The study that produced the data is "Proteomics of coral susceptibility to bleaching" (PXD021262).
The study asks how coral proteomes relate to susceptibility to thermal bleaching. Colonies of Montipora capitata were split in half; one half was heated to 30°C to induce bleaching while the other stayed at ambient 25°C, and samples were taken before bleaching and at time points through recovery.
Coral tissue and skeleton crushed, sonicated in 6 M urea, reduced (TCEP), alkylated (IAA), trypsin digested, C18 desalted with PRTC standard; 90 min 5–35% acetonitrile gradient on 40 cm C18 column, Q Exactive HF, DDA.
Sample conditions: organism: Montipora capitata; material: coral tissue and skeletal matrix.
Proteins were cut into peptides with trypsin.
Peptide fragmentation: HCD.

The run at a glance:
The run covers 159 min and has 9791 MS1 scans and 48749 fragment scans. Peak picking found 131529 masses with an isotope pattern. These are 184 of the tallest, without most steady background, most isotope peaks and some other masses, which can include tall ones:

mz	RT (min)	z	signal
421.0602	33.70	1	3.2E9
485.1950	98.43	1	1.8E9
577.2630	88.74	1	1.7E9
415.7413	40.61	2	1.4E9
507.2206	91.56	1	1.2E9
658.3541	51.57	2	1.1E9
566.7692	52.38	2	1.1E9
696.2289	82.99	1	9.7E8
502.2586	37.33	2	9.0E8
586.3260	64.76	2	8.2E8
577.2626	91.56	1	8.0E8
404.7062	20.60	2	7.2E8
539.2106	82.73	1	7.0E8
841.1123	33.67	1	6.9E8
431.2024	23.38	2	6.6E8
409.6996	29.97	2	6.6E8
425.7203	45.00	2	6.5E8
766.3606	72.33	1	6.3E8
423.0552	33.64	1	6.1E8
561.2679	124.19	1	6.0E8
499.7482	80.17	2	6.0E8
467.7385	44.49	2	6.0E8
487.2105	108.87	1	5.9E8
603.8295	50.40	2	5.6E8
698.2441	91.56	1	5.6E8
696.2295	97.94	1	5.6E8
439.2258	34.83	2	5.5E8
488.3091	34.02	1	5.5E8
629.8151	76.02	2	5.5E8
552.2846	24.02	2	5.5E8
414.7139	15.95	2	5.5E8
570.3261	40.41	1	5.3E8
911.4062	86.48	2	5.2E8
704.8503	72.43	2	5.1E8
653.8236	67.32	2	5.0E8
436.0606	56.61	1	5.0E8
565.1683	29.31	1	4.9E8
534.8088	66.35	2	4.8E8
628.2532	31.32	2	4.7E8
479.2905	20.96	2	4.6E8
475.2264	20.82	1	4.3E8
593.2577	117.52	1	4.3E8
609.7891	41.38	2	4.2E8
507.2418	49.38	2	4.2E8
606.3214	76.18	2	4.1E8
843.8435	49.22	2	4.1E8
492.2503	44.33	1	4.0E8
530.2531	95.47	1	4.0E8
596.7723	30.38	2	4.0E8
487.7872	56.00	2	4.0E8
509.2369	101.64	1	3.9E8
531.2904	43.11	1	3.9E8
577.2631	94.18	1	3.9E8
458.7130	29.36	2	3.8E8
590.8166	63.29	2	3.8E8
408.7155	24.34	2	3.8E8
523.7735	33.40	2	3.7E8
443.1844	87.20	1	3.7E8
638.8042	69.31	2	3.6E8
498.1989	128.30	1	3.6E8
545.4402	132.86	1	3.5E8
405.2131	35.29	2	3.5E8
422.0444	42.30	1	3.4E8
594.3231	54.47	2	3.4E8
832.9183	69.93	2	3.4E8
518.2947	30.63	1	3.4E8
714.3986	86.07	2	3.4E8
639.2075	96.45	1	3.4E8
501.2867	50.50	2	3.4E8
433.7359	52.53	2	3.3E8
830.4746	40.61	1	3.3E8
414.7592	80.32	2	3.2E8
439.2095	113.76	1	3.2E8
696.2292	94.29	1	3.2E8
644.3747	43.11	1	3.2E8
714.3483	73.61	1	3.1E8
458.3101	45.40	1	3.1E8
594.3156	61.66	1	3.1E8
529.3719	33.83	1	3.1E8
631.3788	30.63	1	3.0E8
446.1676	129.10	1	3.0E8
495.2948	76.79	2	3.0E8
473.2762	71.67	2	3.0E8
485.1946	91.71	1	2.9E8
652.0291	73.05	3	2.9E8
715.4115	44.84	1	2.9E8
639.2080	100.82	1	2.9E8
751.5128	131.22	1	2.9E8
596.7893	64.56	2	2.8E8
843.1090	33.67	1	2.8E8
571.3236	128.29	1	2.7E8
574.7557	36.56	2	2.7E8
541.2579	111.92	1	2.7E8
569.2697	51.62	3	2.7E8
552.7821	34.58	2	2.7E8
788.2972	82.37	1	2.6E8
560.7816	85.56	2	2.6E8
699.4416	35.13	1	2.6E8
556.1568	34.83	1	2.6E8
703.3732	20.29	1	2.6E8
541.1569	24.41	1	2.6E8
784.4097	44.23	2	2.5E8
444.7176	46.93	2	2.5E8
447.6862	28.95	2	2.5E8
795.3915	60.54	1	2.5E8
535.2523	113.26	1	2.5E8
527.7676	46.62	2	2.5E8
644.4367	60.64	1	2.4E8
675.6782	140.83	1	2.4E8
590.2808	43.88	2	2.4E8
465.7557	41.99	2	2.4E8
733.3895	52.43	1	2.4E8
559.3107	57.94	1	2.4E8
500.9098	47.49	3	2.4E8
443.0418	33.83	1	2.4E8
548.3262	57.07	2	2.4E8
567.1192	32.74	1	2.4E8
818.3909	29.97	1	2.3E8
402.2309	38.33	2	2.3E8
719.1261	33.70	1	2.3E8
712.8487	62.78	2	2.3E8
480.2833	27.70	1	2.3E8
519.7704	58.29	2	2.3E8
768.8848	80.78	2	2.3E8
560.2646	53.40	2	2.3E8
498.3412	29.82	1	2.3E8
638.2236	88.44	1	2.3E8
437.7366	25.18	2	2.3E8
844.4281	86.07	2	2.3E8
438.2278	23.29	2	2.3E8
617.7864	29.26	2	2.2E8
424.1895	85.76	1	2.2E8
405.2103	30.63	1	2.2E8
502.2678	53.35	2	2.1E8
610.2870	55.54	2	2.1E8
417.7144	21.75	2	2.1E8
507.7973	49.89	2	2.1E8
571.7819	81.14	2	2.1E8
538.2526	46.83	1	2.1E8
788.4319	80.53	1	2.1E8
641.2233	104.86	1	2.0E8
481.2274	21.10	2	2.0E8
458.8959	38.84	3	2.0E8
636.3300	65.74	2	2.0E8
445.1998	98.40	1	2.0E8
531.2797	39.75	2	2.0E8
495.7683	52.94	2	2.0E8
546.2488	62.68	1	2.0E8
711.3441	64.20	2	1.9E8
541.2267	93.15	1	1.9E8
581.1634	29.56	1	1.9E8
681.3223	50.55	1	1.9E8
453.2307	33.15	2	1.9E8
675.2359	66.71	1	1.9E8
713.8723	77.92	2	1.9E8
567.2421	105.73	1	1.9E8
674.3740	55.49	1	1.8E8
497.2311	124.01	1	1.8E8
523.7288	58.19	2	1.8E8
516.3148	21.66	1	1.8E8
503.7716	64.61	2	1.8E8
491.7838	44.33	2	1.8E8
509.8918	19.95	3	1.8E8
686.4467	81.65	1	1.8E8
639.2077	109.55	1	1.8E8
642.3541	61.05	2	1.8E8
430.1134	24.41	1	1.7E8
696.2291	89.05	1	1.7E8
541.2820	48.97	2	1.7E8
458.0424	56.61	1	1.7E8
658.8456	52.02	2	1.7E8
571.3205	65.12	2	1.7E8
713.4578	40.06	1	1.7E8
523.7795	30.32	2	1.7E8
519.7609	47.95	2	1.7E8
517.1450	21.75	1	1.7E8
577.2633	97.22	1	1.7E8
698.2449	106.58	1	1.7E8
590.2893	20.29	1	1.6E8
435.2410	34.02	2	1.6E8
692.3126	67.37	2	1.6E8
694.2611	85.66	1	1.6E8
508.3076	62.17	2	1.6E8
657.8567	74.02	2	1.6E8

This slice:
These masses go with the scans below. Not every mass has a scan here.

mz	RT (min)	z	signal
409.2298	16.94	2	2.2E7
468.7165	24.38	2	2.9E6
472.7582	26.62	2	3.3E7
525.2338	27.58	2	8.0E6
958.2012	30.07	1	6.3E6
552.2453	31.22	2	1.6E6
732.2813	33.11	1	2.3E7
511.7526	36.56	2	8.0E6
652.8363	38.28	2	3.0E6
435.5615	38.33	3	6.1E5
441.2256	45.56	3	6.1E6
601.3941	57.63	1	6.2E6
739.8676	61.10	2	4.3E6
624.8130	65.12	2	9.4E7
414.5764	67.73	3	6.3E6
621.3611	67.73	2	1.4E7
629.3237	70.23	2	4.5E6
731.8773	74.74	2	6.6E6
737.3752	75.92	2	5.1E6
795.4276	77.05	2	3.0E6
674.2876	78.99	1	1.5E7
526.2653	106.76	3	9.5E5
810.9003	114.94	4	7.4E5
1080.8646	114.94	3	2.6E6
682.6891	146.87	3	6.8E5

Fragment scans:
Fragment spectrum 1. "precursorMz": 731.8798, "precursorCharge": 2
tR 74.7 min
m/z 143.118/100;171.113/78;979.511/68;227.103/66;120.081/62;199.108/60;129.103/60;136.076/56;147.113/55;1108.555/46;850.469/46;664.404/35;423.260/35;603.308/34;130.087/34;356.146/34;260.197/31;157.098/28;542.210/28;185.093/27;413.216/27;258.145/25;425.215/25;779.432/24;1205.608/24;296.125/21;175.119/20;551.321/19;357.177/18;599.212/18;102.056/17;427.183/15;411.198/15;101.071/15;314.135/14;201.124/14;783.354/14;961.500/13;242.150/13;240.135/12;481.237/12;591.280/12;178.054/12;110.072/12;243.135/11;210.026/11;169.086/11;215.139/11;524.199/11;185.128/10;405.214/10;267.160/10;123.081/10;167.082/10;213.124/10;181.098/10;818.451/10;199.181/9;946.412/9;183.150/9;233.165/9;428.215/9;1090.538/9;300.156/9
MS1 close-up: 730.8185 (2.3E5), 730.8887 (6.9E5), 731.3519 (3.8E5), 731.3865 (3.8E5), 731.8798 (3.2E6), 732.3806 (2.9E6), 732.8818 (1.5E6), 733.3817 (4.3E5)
Best match: not identified

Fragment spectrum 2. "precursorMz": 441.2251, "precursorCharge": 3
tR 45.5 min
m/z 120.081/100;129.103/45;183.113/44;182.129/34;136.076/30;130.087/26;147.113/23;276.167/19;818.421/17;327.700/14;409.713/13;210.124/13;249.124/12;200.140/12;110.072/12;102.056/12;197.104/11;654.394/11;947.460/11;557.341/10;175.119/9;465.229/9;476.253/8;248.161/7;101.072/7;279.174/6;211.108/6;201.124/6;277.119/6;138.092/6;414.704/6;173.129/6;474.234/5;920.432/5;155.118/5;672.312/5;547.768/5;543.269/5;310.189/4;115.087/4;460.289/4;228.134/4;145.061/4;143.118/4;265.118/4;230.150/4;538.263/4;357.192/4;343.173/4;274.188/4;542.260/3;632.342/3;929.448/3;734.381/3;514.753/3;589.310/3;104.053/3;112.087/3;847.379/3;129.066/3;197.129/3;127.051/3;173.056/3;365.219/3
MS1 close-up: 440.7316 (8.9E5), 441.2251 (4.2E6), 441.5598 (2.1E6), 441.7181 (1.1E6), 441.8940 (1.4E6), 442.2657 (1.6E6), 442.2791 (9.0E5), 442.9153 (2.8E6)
Best match: QVFEGERPMTK
Assignment confidence: high
Peaks accounted for: 147.113 (y1) | 248.161 (y2) | 476.253 (y4) | 818.421 (y7) | 409.713 (y7(2+)) | 947.460 (y8) | 474.234 (y8(2+)) | 547.768 (y9(2+)) | 228.134 (b2) | 129.103 (y1-18) | 130.087 (y1-17) | 230.150 (y2-18) | 929.448 (y8-18) | 465.229 (y8-18(2+)) | 210.124 (b2-18) | 211.108 (b2-17) | 357.192 (b3-18) | 414.704 (b7-18(2+)) | 101.072 (a1) | 200.140 (a2) | 249.124 (int. FE-28) | 277.119 (int. FE) | 343.173 (int. GER) | 102.056 (immonium E) | 104.053 (immonium M) | 112.087 (immonium R-17) | 120.081 (immonium F)

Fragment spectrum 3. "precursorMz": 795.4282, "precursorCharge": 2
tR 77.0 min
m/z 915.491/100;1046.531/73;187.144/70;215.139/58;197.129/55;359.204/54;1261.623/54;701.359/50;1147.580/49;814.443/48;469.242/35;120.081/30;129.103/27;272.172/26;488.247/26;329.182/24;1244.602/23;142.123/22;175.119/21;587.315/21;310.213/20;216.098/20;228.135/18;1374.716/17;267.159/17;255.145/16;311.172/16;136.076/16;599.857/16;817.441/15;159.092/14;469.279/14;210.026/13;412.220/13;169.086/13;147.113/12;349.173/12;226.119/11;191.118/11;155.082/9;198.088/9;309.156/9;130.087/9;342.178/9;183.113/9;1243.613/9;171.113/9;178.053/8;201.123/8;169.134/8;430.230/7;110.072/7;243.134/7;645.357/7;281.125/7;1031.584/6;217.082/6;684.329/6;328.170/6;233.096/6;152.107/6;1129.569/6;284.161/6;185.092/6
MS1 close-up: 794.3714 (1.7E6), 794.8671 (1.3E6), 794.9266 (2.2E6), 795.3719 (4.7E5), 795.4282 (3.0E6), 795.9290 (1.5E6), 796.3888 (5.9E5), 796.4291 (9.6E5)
Best match: ITLNTMTLNVESPR via the M+1 peak
Assignment confidence: high
Peaks accounted for: 175.119 (y1) | 272.172 (y2) | 359.204 (y3) | 488.247 (y4) | 587.315 (y5) | 701.359 (y6) | 814.443 (y7) | 915.491 (y8) | 1046.531 (y9) | 1147.580 (y10) | 1261.623 (y11) | 1374.716 (y12) | 215.139 (b2) | 255.145 (y2-17) | 342.178 (y3-17) | 684.329 (y6-17) | 1129.569 (y10-18) | 1243.613 (y11-18) | 1244.602 (y11-17) | 197.129 (b2-18) | 310.213 (b3-18) | 187.144 (a2) | 185.092 (int. SP) | 198.088 (int. NT-18) | 216.098 (int. NT) | 217.082 (int. ES) | 228.135 (int. LN) | 233.096 (int. TM) | 311.172 (int. TLN-18) | 329.182 (int. TLN) | 430.230 (int. TLNT)

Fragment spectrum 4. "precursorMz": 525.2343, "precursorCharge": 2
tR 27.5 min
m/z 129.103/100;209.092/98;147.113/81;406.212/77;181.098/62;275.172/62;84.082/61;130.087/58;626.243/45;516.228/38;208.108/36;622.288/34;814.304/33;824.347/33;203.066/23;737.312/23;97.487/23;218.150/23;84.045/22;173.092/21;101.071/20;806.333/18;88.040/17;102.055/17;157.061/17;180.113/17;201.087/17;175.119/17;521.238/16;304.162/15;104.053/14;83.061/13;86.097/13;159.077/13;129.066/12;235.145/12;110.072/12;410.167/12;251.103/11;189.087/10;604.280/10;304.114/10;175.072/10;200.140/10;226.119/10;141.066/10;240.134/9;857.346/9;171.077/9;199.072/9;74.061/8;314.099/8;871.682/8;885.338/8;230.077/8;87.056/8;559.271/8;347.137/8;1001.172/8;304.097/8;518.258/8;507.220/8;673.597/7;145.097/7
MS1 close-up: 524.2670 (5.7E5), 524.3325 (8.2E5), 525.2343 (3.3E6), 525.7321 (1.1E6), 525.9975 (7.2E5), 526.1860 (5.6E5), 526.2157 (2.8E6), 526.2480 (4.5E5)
Best match: QPSDTDMGAK
Assignment confidence: high
Peaks accounted for: 147.113 (y1) | 218.150 (y2) | 275.172 (y3) | 406.212 (y4) | 521.238 (y5) | 622.288 (y6) | 737.312 (y7) | 824.347 (y8) | 226.119 (b2) | 129.103 (y1-18) | 130.087 (y1-17) | 200.140 (y2-18) | 604.280 (y6-18) | 806.333 (y8-18) | 208.108 (b2-18) | 209.092 (b2-17) | 410.167 (b4-18) | 626.243 (b6-18) | 814.304 (b8-18) | 885.338 (b9-18) | 101.071 (a1) | 516.228 (prec-18(2+)) | 129.066 (int. GA) | 175.072 (int. SD-28) | 203.066 (int. SD) | 304.097 (int. DMG) | 304.114 (int. SDT) | 74.061 (immonium T) | 84.045 (immonium Q-17) | 84.082 (immonium K-17) | 88.040 (immonium D) | 104.053 (immonium M)

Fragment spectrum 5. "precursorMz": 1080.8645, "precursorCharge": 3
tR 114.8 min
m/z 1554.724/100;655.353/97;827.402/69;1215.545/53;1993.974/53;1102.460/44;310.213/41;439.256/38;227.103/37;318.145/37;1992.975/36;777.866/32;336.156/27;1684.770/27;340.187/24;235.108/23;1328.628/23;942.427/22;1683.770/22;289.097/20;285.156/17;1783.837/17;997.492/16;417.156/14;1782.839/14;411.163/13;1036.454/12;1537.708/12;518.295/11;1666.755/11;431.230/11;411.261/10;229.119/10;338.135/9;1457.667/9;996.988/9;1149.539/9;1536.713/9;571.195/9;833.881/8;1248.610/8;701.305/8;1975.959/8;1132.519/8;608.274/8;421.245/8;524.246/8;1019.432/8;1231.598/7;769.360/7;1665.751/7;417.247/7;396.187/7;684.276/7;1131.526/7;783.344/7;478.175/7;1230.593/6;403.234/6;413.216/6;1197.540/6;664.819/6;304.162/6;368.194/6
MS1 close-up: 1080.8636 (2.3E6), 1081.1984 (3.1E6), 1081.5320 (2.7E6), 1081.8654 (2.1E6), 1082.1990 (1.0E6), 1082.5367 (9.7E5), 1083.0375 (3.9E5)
Best match: YATIC(cam)QQNGLVPIVEPEILC(cam)DGN(deam)HTLER
Assignment confidence: high
Peaks accounted for: 304.162 (y2) | 417.247 (y3) | 518.295 (y4) | 655.353 (y5) | 827.402 (y7) | 942.427 (y8) | 1102.460 (y9) | 1215.545 (y10) | 608.274 (y10(2+)) | 1328.628 (y11) | 664.819 (y11(2+)) | 1457.667 (y12) | 1554.724 (y13) | 777.866 (y13(2+)) | 1683.770 (y14) | 1782.839 (y15) | 1992.975 (y17) | 996.988 (y17(2+)) | 235.108 (b2) | 336.156 (b3) | 1036.454 (b9) | 1149.539 (b10) | 1248.610 (b11) | 1197.540 (y10-18) | 1536.713 (y13-18) | 1537.708 (y13-17) | 1665.751 (y14-18) | 1666.755 (y14-17) | 833.881 (y14-17(2+)) | 1975.959 (y17-17) | 318.145 (b3-18) | 431.230 (b4-18) | 1019.432 (b9-17) | 1131.526 (b10-18) | 1132.519 (b10-17) | 1230.593 (b11-18) | 227.103 (int. EP) | 229.119 (int. VE) | 285.156 (int. NGL) | 289.097 (int. C(cam)Q) | 310.213 (int. LVP) | 340.187 (int. PEI) | 411.163 (int. GN(deam)HT) | 413.216 (int. QNGL) | 417.156 (int. C(cam)QQ) | 439.256 (int. PIVE) | 997.492 (y17(2+) M+1) | 1231.598 (b11-18 M+1) | 1684.770 (y14 M+1) | 1783.837 (y15 M+1) | 1993.974 (y17 M+1)

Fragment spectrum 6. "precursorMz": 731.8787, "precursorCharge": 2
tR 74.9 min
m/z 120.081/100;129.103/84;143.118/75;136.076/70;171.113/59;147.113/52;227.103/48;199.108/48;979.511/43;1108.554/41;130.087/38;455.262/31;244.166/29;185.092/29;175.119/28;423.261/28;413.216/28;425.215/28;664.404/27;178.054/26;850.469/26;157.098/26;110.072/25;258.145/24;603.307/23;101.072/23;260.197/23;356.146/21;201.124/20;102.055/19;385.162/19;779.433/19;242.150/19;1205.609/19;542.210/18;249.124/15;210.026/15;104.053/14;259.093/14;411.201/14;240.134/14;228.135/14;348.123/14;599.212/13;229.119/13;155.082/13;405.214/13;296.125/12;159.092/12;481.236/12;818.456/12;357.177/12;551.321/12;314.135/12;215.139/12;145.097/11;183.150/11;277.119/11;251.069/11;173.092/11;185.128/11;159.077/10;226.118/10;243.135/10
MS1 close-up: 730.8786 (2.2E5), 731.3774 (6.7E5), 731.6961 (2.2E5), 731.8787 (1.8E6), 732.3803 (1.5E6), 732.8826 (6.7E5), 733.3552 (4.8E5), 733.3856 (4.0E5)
Best match: unassigned

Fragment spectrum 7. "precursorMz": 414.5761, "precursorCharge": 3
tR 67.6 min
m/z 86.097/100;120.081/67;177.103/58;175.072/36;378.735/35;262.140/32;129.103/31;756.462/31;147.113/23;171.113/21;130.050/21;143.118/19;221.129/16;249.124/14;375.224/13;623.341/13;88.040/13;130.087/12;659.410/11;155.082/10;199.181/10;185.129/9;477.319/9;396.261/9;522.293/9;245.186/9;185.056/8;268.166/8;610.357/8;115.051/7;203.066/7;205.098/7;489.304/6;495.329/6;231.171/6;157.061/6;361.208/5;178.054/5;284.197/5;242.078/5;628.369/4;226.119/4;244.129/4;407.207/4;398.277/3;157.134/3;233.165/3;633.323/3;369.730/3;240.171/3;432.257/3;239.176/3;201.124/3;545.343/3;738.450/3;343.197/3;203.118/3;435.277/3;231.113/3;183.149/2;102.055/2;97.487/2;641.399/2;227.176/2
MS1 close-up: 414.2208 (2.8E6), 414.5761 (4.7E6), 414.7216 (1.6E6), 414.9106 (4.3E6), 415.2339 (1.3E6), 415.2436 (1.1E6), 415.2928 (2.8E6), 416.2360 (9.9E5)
Best match: ESGVLPGIKVDK
Assignment confidence: high
Peaks accounted for: 147.113 (y1) | 262.140 (y2) | 361.208 (y3) | 489.304 (y4) | 659.410 (y6) | 756.462 (y7) | 378.735 (y7(2+)) | 435.277 (y8(2+)) | 129.103 (y1-18) | 130.087 (y1-17) | 244.129 (y2-18) | 343.197 (y3-18) | 641.399 (y6-18) | 738.450 (y7-18) | 369.730 (y7-18(2+)) | 432.257 (b9-18(2+)) | 102.055 (a1) | 268.166 (int. LPG) | 396.261 (int. PGIK) | 398.277 (int. GIKV) | 495.329 (int. PGIKV) | 610.357 (int. PGIKVD) | 86.097 (immonium L/I) | 88.040 (immonium D)

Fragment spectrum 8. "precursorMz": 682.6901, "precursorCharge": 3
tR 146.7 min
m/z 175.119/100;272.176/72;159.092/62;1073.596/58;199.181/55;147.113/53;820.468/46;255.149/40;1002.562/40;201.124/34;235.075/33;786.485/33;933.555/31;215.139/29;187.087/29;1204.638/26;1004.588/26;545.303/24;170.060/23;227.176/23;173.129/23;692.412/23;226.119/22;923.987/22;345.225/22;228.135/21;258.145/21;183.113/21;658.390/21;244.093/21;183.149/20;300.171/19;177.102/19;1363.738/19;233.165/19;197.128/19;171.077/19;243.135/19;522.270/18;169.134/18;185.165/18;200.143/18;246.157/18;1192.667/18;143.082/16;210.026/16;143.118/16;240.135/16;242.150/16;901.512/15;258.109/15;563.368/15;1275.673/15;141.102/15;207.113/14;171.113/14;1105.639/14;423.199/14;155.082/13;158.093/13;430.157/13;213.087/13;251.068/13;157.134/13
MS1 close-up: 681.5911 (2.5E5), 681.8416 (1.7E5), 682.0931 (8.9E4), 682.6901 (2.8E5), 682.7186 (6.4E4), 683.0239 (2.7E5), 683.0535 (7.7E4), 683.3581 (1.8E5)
Best match: WLLNEDAMATDKLAEGIR
Assignment confidence: fairly high
Peaks accounted for: 175.119 (y1) | 345.225 (y3) | 545.303 (y5) | 658.390 (y6) | 786.485 (y7) | 901.512 (y8) | 1002.562 (y9) | 1073.596 (y10) | 1204.638 (y11) | 1275.673 (y12) | 300.171 (b2) | 158.093 (y1-17) | 272.176 (a2) | 258.109 (int. AEG) | 430.157 (int. NEDA) | 159.092 (immonium W)

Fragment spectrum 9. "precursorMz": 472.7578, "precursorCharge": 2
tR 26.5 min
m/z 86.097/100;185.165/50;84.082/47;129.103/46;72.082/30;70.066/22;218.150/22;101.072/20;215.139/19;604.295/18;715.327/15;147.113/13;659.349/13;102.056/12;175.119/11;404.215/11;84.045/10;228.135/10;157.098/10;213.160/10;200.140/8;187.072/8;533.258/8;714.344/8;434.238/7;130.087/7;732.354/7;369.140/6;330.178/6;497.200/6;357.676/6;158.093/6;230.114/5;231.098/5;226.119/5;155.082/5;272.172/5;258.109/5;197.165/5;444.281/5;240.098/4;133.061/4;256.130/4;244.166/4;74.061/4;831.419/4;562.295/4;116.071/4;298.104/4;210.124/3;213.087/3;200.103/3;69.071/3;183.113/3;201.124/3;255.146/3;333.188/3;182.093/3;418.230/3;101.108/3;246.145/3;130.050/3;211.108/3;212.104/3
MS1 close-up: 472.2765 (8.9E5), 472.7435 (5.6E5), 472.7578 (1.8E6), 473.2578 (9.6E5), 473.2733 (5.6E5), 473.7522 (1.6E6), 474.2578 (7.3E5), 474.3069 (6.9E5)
Best match: IVQAEGEAK
Assignment confidence: high
Peaks accounted for: 147.113 (y1) | 218.150 (y2) | 404.215 (y4) | 533.258 (y5) | 604.295 (y6) | 732.354 (y7) | 831.419 (y8) | 213.160 (b2) | 129.103 (y1-18) | 130.087 (y1-17) | 200.140 (y2-18) | 201.124 (y2-17) | 714.344 (y7-18) | 715.327 (y7-17) | 357.676 (y7-18(2+)) | 185.165 (a2) | 187.072 (int. EG) | 200.103 (int. QA) | 228.135 (int. VQ) | 240.098 (int. AEG-18) | 258.109 (int. AEG) | 72.082 (immonium V) | 84.045 (immonium E-18) | 84.082 (immonium K-17) | 86.097 (immonium L/I) | 101.072 (immonium Q) | 101.108 (immonium K) | 102.056 (immonium E)

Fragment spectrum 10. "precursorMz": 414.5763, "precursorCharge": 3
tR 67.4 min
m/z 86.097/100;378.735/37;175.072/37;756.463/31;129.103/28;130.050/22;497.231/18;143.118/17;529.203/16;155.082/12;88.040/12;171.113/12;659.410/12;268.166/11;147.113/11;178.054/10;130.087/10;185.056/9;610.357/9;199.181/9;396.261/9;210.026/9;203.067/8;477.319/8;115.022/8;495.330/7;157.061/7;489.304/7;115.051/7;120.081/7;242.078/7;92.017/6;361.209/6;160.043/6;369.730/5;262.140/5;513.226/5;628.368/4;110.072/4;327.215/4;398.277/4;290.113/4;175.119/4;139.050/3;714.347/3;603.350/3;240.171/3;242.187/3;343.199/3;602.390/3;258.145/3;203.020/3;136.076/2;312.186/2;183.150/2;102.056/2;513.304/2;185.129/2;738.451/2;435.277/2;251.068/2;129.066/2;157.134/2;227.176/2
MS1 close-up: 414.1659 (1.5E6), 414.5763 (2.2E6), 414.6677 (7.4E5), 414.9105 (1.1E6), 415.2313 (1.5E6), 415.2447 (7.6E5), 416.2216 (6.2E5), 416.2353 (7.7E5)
Same precursor as scan 7 and at about the same time. The peaks in common include that scan's y1, y2, y3, y4, y6, y7, y7(2+) and y8(2+).
Best match: ESGVLPGIKVDK
Assignment confidence: high
Peaks accounted for: 147.113 (y1) | 262.140 (y2) | 361.209 (y3) | 489.304 (y4) | 602.390 (y5) | 659.410 (y6) | 756.463 (y7) | 378.735 (y7(2+)) | 435.277 (y8(2+)) | 129.103 (y1-18) | 130.087 (y1-17) | 343.199 (y3-18) | 738.451 (y7-18) | 369.730 (y7-18(2+)) | 102.056 (a1) | 268.166 (int. LPG) | 396.261 (int. PGIK) | 398.277 (int. GIKV) | 495.330 (int. PGIKV) | 610.357 (int. PGIKVD) | 86.097 (immonium L/I) | 88.040 (immonium D)

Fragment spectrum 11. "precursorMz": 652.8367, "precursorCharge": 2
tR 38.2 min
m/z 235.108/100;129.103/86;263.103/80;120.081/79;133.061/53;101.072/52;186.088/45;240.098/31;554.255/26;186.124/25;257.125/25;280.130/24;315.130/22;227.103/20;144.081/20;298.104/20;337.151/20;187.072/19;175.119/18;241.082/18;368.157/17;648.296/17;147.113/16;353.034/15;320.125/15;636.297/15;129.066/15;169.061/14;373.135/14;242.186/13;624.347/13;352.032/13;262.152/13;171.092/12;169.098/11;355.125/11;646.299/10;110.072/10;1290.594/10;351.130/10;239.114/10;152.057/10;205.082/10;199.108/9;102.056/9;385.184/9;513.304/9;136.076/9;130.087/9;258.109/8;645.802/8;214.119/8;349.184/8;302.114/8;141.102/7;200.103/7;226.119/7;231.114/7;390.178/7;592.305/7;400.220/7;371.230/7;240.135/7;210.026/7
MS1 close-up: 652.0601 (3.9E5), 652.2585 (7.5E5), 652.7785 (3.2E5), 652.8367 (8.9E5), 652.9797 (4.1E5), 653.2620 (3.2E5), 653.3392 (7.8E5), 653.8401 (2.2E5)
Best match: LKEAAQQQQFN
Assignment confidence: high
Peaks accounted for: 133.061 (y1) | 280.130 (y2) | 242.186 (b2) | 371.230 (b3) | 513.304 (b5) | 263.103 (y2-17) | 390.178 (y3-18) | 385.184 (int. QQQ) | 400.220 (int. KEAA) | 101.072 (immonium Q) | 102.056 (immonium E) | 120.081 (immonium F)

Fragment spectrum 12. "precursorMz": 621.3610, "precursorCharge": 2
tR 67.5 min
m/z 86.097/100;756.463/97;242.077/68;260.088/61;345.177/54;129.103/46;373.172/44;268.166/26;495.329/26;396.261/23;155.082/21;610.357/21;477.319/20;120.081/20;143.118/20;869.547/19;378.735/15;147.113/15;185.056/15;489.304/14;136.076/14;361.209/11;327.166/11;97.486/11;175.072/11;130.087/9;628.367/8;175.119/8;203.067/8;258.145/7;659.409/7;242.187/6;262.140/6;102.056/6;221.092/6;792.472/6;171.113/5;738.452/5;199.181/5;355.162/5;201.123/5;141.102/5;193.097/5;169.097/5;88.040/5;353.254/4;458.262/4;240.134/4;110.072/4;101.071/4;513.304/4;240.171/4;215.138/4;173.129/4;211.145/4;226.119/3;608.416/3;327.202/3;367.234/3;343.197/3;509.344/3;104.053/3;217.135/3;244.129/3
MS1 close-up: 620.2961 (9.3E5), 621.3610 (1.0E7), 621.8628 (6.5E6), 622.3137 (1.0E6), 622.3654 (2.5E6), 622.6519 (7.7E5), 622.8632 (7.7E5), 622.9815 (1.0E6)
Same neutral mass as scan 10, at another charge and at about the same time. Shared peaks include scan 10's y1, y2, y3, y4, y6, y7 and y7(2+).
Best match: ESGVLPGIKVDK
Assignment confidence: high
Peaks accounted for: 147.113 (y1) | 262.140 (y2) | 361.209 (y3) | 489.304 (y4) | 659.409 (y6) | 756.463 (y7) | 378.735 (y7(2+)) | 869.547 (y8) | 373.172 (b4) | 129.103 (y1-18) | 130.087 (y1-17) | 244.129 (y2-18) | 343.197 (y3-18) | 738.452 (y7-18) | 355.162 (b4-18) | 102.056 (a1) | 345.177 (a4) | 268.166 (int. LPG) | 367.234 (int. GVLP) | 396.261 (int. PGIK) | 495.329 (int. PGIKV) | 610.357 (int. PGIKVD) | 86.097 (immonium L/I) | 88.040 (immonium D)

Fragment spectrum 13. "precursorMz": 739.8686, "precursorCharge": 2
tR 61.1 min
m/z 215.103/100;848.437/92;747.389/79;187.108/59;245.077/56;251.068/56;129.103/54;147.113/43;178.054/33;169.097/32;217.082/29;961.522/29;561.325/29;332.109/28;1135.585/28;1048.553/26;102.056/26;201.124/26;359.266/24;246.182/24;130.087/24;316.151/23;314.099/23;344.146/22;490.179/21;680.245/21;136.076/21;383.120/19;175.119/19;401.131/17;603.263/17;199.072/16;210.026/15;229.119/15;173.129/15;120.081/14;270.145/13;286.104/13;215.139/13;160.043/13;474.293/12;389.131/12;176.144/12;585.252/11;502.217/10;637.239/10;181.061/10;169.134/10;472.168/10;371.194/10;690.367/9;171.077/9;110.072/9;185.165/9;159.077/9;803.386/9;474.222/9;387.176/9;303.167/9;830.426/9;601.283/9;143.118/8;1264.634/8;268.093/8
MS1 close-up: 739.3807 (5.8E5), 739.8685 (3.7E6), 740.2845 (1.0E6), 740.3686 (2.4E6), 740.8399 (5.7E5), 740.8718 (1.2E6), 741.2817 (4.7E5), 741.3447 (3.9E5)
Best match: VDESSLTGESDLVK
Assignment confidence: high
Peaks accounted for: 147.113 (y1) | 246.182 (y2) | 359.266 (y3) | 474.293 (y4) | 561.325 (y5) | 690.367 (y6) | 747.389 (y7) | 848.437 (y8) | 961.522 (y9) | 1048.553 (y10) | 1135.585 (y11) | 1264.634 (y12) | 215.103 (b2) | 344.146 (b3) | 129.103 (y1-18) | 130.087 (y1-17) | 830.426 (y8-18) | 187.108 (a2) | 316.151 (a3) | 159.077 (int. TG) | 173.129 (int. SL-28) | 199.072 (int. ES-18) | 201.124 (int. SL) | 215.139 (int. LT) | 217.082 (int. ES) | 229.119 (int. DL) | 245.077 (int. DE) | 314.099 (int. DES-18) | 332.109 (int. DES) | 389.131 (int. GESD) | 102.056 (immonium E)

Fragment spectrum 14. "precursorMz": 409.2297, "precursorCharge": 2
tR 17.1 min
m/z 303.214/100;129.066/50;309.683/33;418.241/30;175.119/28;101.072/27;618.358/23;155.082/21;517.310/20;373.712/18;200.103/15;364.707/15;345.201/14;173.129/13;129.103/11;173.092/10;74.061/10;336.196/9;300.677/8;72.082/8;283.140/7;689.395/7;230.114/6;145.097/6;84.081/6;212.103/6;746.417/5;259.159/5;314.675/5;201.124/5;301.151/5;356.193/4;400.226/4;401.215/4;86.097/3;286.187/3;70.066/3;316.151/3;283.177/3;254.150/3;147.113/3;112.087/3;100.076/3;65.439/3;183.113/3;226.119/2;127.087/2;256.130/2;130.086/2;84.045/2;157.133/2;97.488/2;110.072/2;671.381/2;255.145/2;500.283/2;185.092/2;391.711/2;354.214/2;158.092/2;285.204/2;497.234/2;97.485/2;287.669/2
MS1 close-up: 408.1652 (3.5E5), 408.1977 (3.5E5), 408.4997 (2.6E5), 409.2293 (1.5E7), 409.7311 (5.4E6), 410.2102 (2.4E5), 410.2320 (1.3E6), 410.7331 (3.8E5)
Best match: AGATVDKR
Assignment confidence: high
Peaks accounted for: 175.119 (y1) | 303.214 (y2) | 418.241 (y3) | 517.310 (y4) | 259.159 (y4(2+)) | 618.358 (y5) | 309.683 (y5(2+)) | 689.395 (y6) | 345.201 (y6(2+)) | 746.417 (y7) | 373.712 (y7(2+)) | 129.066 (b2) | 200.103 (b3) | 301.151 (b4) | 158.092 (y1-17) | 285.204 (y2-18) | 286.187 (y2-17) | 401.215 (y3-17) | 500.283 (y4-17) | 300.677 (y5-18(2+)) | 671.381 (y6-18) | 336.196 (y6-18(2+)) | 364.707 (y7-18(2+)) | 283.140 (b4-18) | 497.234 (b6-18) | 101.072 (a2) | 145.097 (int. AT-28) | 155.082 (int. AT-18) | 173.092 (int. AT) | 173.129 (int. TV-28) | 183.113 (int. TV-18) | 201.124 (int. TV) | 212.103 (int. GAT-18) | 230.114 (int. GAT) | 316.151 (int. TVD) | 72.082 (immonium V) | 74.061 (immonium T) | 84.081 (immonium K-17) | 112.087 (immonium R-17)

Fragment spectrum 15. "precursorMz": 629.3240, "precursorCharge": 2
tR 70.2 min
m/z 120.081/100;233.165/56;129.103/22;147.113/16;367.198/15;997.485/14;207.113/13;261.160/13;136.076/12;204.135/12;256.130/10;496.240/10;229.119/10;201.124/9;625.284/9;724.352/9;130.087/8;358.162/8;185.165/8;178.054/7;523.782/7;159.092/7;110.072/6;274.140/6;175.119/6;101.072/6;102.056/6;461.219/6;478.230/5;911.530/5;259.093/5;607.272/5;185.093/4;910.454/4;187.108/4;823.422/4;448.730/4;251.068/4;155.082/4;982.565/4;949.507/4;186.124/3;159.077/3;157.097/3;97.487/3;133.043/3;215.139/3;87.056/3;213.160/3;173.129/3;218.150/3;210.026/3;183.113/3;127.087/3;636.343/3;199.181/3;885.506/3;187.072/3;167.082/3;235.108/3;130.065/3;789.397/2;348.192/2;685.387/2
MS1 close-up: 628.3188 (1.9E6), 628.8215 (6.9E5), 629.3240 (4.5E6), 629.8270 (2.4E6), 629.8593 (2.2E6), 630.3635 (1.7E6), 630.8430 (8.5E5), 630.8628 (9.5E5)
Best match: FLSSVVEEYGK
Assignment confidence: high
Peaks accounted for: 147.113 (y1) | 204.135 (y2) | 367.198 (y3) | 496.240 (y4) | 625.284 (y5) | 724.352 (y6) | 823.422 (y7) | 910.454 (y8) | 997.485 (y9) | 261.160 (b2) | 348.192 (b3) | 129.103 (y1-18) | 130.087 (y1-17) | 186.124 (y2-18) | 187.108 (y2-17) | 478.230 (y4-18) | 607.272 (y5-18) | 233.165 (a2) | 173.129 (int. LS-28) | 183.113 (int. LS-18) | 201.124 (int. LS) | 229.119 (int. VE) | 256.130 (int. SSV-18) | 259.093 (int. EE) | 274.140 (int. SSV) | 358.162 (int. VEE) | 102.056 (immonium E) | 120.081 (immonium F) | 136.076 (immonium Y)

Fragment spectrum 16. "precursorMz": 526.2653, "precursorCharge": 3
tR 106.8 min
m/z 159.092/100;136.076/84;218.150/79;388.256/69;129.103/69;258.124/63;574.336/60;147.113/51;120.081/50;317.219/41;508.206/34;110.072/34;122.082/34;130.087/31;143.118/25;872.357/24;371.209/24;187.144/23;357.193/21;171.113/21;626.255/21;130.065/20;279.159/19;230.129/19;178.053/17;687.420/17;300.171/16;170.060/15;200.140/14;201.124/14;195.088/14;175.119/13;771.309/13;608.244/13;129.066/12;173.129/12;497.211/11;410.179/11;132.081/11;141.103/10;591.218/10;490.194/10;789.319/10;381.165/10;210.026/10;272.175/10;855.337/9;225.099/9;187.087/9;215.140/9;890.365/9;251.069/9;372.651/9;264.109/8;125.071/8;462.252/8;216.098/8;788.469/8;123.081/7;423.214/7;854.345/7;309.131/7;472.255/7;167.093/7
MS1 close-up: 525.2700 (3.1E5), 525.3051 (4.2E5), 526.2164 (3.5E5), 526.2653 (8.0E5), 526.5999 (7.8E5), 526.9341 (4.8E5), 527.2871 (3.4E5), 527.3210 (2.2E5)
Best match: TNGHSEYTLWAVAK
Assignment confidence: high
Peaks accounted for: 147.113 (y1) | 218.150 (y2) | 317.219 (y3) | 388.256 (y4) | 574.336 (y5) | 687.420 (y6) | 788.469 (y7) | 216.098 (b2) | 410.179 (b4) | 497.211 (b5) | 626.255 (b6) | 789.319 (b7) | 890.365 (b8) | 129.103 (y1-18) | 130.087 (y1-17) | 200.140 (y2-18) | 201.124 (y2-17) | 279.159 (y5-17(2+)) | 608.244 (b6-18) | 771.309 (b7-18) | 872.357 (b8-18) | 143.118 (int. AV-28) | 167.093 (int. GH-28) | 171.113 (int. AV) | 187.144 (int. TL-28) | 195.088 (int. GH) | 215.140 (int. TL) | 225.099 (int. HS) | 230.129 (int. WA-28) | 258.124 (int. WA) | 272.175 (int. LW-28) | 300.171 (int. LW) | 309.131 (int. NGH) | 357.193 (int. WAV) | 371.209 (int. LWA) | 472.255 (int. TLWA) | 110.072 (immonium H) | 136.076 (immonium Y) | 159.092 (immonium W)

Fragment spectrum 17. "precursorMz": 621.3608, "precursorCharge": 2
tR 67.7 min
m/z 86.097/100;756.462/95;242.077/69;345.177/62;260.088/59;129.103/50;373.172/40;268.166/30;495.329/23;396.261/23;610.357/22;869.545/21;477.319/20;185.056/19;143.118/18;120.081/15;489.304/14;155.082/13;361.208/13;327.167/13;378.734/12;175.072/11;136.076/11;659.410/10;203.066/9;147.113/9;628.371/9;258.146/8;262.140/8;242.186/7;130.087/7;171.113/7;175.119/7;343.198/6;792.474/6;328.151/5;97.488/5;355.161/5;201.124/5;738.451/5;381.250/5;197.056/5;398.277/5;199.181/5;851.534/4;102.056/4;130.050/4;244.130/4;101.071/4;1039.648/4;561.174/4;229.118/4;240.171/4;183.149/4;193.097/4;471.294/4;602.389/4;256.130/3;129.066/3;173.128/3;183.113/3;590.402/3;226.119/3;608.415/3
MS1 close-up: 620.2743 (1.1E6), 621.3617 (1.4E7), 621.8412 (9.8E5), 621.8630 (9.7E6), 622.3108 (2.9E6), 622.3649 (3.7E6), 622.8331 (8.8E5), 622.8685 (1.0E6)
The same neutral mass as scan 10, in a different charge state and at about the same time. Shared peaks include that scan's y1, y2, y3, y4, y5, y6, y7 and y7(2+).
Best match: ESGVLPGIKVDK
Assignment confidence: high
Peaks accounted for: 147.113 (y1) | 262.140 (y2) | 361.208 (y3) | 489.304 (y4) | 602.389 (y5) | 659.410 (y6) | 756.462 (y7) | 378.734 (y7(2+)) | 869.545 (y8) | 373.172 (b4) | 129.103 (y1-18) | 130.087 (y1-17) | 244.130 (y2-18) | 343.198 (y3-18) | 471.294 (y4-18) | 738.451 (y7-18) | 851.534 (y8-18) | 355.161 (b4-18) | 102.056 (a1) | 345.177 (a4) | 268.166 (int. LPG) | 381.250 (int. LPGI) | 396.261 (int. PGIK) | 398.277 (int. GIKV) | 495.329 (int. PGIKV) | 610.357 (int. PGIKVD) | 86.097 (immonium L/I)

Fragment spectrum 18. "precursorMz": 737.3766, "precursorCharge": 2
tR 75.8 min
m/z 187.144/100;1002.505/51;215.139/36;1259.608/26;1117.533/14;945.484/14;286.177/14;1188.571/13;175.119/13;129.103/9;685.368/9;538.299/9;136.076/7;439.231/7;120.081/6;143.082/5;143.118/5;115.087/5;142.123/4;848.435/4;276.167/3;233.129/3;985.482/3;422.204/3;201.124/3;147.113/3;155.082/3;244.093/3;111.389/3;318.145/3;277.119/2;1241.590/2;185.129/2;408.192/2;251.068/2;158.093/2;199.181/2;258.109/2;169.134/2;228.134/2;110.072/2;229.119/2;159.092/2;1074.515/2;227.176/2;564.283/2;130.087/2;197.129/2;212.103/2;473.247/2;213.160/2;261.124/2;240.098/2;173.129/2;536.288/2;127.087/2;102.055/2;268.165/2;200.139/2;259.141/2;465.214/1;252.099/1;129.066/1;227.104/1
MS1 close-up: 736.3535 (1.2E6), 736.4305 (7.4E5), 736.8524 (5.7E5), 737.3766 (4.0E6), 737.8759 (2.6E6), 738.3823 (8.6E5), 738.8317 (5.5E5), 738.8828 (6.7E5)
Best match: TIAADGPYFVYTR
Assignment confidence: high
Peaks accounted for: 175.119 (y1) | 276.167 (y2) | 439.231 (y3) | 538.299 (y4) | 685.368 (y5) | 848.435 (y6) | 945.484 (y7) | 473.247 (y7(2+)) | 1002.505 (y8) | 1117.533 (y9) | 1188.571 (y10) | 1259.608 (y11) | 215.139 (b2) | 286.177 (b3) | 158.093 (y1-17) | 259.141 (y2-17) | 422.204 (y3-17) | 985.482 (y8-17) | 1241.590 (y11-18) | 197.129 (b2-18) | 268.165 (b3-18) | 187.144 (a2) | 115.087 (int. AA-28) | 127.087 (int. GP-28) | 143.082 (int. AA) | 155.082 (int. GP) | 185.129 (int. IA) | 233.129 (int. PY-28) | 244.093 (int. ADG) | 258.109 (int. AAD) | 261.124 (int. PY) | 318.145 (int. GPY) | 408.192 (int. PYF) | 465.214 (int. GPYF) | 120.081 (immonium F) | 136.076 (immonium Y)

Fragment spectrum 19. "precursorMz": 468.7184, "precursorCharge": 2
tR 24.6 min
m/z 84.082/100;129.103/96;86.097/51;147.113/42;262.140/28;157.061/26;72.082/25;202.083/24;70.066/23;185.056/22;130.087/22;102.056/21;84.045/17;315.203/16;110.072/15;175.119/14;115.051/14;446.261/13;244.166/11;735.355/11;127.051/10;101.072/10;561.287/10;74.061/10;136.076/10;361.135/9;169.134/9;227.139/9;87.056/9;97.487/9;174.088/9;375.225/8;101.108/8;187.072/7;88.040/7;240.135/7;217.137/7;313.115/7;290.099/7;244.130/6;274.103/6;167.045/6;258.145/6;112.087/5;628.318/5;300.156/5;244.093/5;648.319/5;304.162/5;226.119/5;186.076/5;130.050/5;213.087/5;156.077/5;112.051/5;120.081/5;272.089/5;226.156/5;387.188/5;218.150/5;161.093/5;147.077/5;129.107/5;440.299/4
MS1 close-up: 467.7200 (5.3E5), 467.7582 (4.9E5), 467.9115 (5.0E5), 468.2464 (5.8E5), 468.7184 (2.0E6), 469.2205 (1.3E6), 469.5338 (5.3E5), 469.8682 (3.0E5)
Best match: SNSSDALDK
Assignment confidence: high
Peaks accounted for: 147.113 (y1) | 262.140 (y2) | 375.225 (y3) | 446.261 (y4) | 561.287 (y5) | 648.319 (y6) | 735.355 (y7) | 202.083 (b2) | 129.103 (y1-18) | 130.087 (y1-17) | 244.130 (y2-18) | 185.056 (b2-17) | 272.089 (b3-17) | 174.088 (a2) | 274.103 (int. SDA) | 290.099 (int. SSD) | 300.156 (int. DAL) | 361.135 (int. SSDA) | 387.188 (int. SDAL) | 84.082 (immonium K-17) | 86.097 (immonium L/I) | 87.056 (immonium N) | 88.040 (immonium D) | 101.108 (immonium K)

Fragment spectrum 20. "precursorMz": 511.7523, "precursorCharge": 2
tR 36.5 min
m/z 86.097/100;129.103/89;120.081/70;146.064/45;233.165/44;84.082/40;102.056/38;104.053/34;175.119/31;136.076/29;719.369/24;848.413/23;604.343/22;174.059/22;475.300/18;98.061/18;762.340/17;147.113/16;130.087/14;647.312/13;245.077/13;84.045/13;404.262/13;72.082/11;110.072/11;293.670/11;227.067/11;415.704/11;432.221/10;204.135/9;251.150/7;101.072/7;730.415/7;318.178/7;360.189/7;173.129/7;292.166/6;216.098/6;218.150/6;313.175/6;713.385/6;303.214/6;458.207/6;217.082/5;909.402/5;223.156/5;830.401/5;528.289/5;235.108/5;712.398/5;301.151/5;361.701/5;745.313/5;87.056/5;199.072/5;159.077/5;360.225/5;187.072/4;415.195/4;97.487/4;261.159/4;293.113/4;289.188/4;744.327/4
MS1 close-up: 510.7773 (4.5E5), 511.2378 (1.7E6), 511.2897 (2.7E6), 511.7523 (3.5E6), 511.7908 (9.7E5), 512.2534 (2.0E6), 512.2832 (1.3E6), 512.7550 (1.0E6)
Best match: LFDSQNNGK
Assignment confidence: high
Peaks accounted for: 147.113 (y1) | 204.135 (y2) | 318.178 (y3) | 432.221 (y4) | 647.312 (y6) | 762.340 (y7) | 909.402 (y8) | 261.159 (b2) | 129.103 (y1-18) | 130.087 (y1-17) | 301.151 (y3-17) | 415.195 (y4-17) | 744.327 (y7-18) | 745.313 (y7-17) | 233.165 (a2) | 84.045 (immonium Q-17) | 84.082 (immonium K-17) | 86.097 (immonium L/I) | 87.056 (immonium N) | 101.072 (immonium Q) | 120.081 (immonium F)

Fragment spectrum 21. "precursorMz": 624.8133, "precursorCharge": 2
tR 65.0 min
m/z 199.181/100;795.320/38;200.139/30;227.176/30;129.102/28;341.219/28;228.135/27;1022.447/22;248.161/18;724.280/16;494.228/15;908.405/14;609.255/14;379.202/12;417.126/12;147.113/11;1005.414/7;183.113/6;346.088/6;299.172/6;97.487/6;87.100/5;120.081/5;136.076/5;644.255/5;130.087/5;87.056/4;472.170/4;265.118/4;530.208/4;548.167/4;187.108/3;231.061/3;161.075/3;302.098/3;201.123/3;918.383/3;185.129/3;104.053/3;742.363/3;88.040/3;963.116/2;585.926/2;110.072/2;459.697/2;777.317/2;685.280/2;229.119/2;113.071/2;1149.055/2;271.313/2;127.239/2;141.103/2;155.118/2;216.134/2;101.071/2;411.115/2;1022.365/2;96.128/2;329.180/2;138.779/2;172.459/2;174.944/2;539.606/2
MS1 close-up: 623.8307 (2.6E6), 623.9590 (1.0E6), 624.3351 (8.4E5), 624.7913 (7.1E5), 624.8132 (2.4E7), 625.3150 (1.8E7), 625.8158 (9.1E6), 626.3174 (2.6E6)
Best match: LINLADDDMTK
Assignment confidence: high
Peaks accounted for: 147.113 (y1) | 248.161 (y2) | 379.202 (y3) | 494.228 (y4) | 609.255 (y5) | 724.280 (y6) | 795.320 (y7) | 908.405 (y8) | 1022.447 (y9) | 227.176 (b2) | 341.219 (b3) | 129.102 (y1-18) | 130.087 (y1-17) | 1005.414 (y9-17) | 199.181 (a2) | 185.129 (int. LA) | 200.139 (int. IN-28) | 228.135 (int. IN) | 231.061 (int. DD) | 299.172 (int. NLA) | 302.098 (int. ADD) | 346.088 (int. DDD) | 417.126 (int. ADDD) | 87.056 (immonium N) | 88.040 (immonium D) | 104.053 (immonium M)

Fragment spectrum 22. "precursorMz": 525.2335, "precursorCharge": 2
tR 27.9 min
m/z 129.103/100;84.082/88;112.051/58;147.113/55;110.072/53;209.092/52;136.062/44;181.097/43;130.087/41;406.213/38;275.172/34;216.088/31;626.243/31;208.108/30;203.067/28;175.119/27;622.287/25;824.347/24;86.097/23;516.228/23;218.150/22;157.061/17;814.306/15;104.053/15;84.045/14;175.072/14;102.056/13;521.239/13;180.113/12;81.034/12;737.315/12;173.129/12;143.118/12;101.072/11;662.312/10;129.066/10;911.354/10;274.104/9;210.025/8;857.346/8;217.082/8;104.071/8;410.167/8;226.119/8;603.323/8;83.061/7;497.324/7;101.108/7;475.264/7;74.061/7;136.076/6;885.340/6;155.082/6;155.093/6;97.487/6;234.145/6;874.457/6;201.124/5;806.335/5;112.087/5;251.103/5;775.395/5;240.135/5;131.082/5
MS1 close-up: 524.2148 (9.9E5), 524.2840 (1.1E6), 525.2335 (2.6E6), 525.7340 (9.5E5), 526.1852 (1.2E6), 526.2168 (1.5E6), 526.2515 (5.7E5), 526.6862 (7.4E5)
Same precursor as scan 4 and at about the same time. The peaks in common include scan 4's y1, y2, y3, y4, y5, y6, y7 and y8.
Best match: QPSDTDMGAK
Assignment confidence: high
Peaks accounted for: 147.113 (y1) | 218.150 (y2) | 275.172 (y3) | 406.213 (y4) | 521.239 (y5) | 622.287 (y6) | 737.315 (y7) | 824.347 (y8) | 226.119 (b2) | 129.103 (y1-18) | 130.087 (y1-17) | 201.124 (y2-17) | 806.335 (y8-18) | 208.108 (b2-18) | 209.092 (b2-17) | 410.167 (b4-18) | 626.243 (b6-18) | 814.306 (b8-18) | 885.340 (b9-18) | 101.072 (a1) | 516.228 (prec-18(2+)) | 74.061 (immonium T) | 84.045 (immonium Q-17) | 84.082 (immonium K-17) | 101.108 (immonium K) | 104.053 (immonium M)

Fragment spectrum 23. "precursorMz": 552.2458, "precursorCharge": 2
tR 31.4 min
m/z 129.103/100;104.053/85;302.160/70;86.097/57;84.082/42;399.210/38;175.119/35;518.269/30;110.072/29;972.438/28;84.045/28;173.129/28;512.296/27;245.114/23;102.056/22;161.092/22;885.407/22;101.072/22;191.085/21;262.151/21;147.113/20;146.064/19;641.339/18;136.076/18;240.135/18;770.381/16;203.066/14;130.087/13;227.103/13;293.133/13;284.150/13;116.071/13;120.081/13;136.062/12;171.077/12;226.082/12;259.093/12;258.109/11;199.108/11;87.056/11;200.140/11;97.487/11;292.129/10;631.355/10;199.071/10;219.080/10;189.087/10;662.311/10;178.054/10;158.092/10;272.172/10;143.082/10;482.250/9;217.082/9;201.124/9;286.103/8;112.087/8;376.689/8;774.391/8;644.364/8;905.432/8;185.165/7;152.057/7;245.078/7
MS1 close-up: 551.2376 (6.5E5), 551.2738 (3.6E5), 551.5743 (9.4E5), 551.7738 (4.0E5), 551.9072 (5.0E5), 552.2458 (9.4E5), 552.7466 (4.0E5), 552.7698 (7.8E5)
Best match: MSDEEIHSR
Assignment confidence: high
Peaks accounted for: 175.119 (y1) | 262.151 (y2) | 399.210 (y3) | 512.296 (y4) | 641.339 (y5) | 770.381 (y6) | 885.407 (y7) | 972.438 (y8) | 219.080 (b2) | 158.092 (y1-17) | 376.689 (y6-18(2+)) | 191.085 (a2) | 84.045 (immonium E-18) | 86.097 (immonium L/I) | 102.056 (immonium E) | 104.053 (immonium M) | 110.072 (immonium H) | 112.087 (immonium R-17)

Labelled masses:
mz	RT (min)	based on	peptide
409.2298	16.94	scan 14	AGATVDKR
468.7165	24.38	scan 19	SNSSDALDK
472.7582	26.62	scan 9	IVQAEGEAK
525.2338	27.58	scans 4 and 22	QPSDTDMGAK
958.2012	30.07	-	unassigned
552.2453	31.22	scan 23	MSDEEIHSR
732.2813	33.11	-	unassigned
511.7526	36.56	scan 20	LFDSQNNGK
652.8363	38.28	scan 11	LKEAAQQQQFN
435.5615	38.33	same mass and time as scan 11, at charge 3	LKEAAQQQQFN
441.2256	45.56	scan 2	QVFEGERPMTK
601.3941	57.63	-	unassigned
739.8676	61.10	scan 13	VDESSLTGESDLVK
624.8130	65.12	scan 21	LINLADDDMTK
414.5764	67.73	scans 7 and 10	ESGVLPGIKVDK
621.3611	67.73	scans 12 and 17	ESGVLPGIKVDK
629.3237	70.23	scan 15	FLSSVVEEYGK
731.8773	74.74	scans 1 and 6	unassigned
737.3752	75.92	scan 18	TIAADGPYFVYTR
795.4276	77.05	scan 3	ITLNTMTLNVESPR via the M+1 peak
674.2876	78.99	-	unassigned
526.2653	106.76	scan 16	TNGHSEYTLWAVAK
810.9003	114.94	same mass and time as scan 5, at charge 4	YATIC(cam)QQNGLVPIVEPEILC(cam)DGN(deam)HTLER
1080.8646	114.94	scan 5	YATIC(cam)QQNGLVPIVEPEILC(cam)DGN(deam)HTLER
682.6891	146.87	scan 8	WLLNEDAMATDKLAEGIR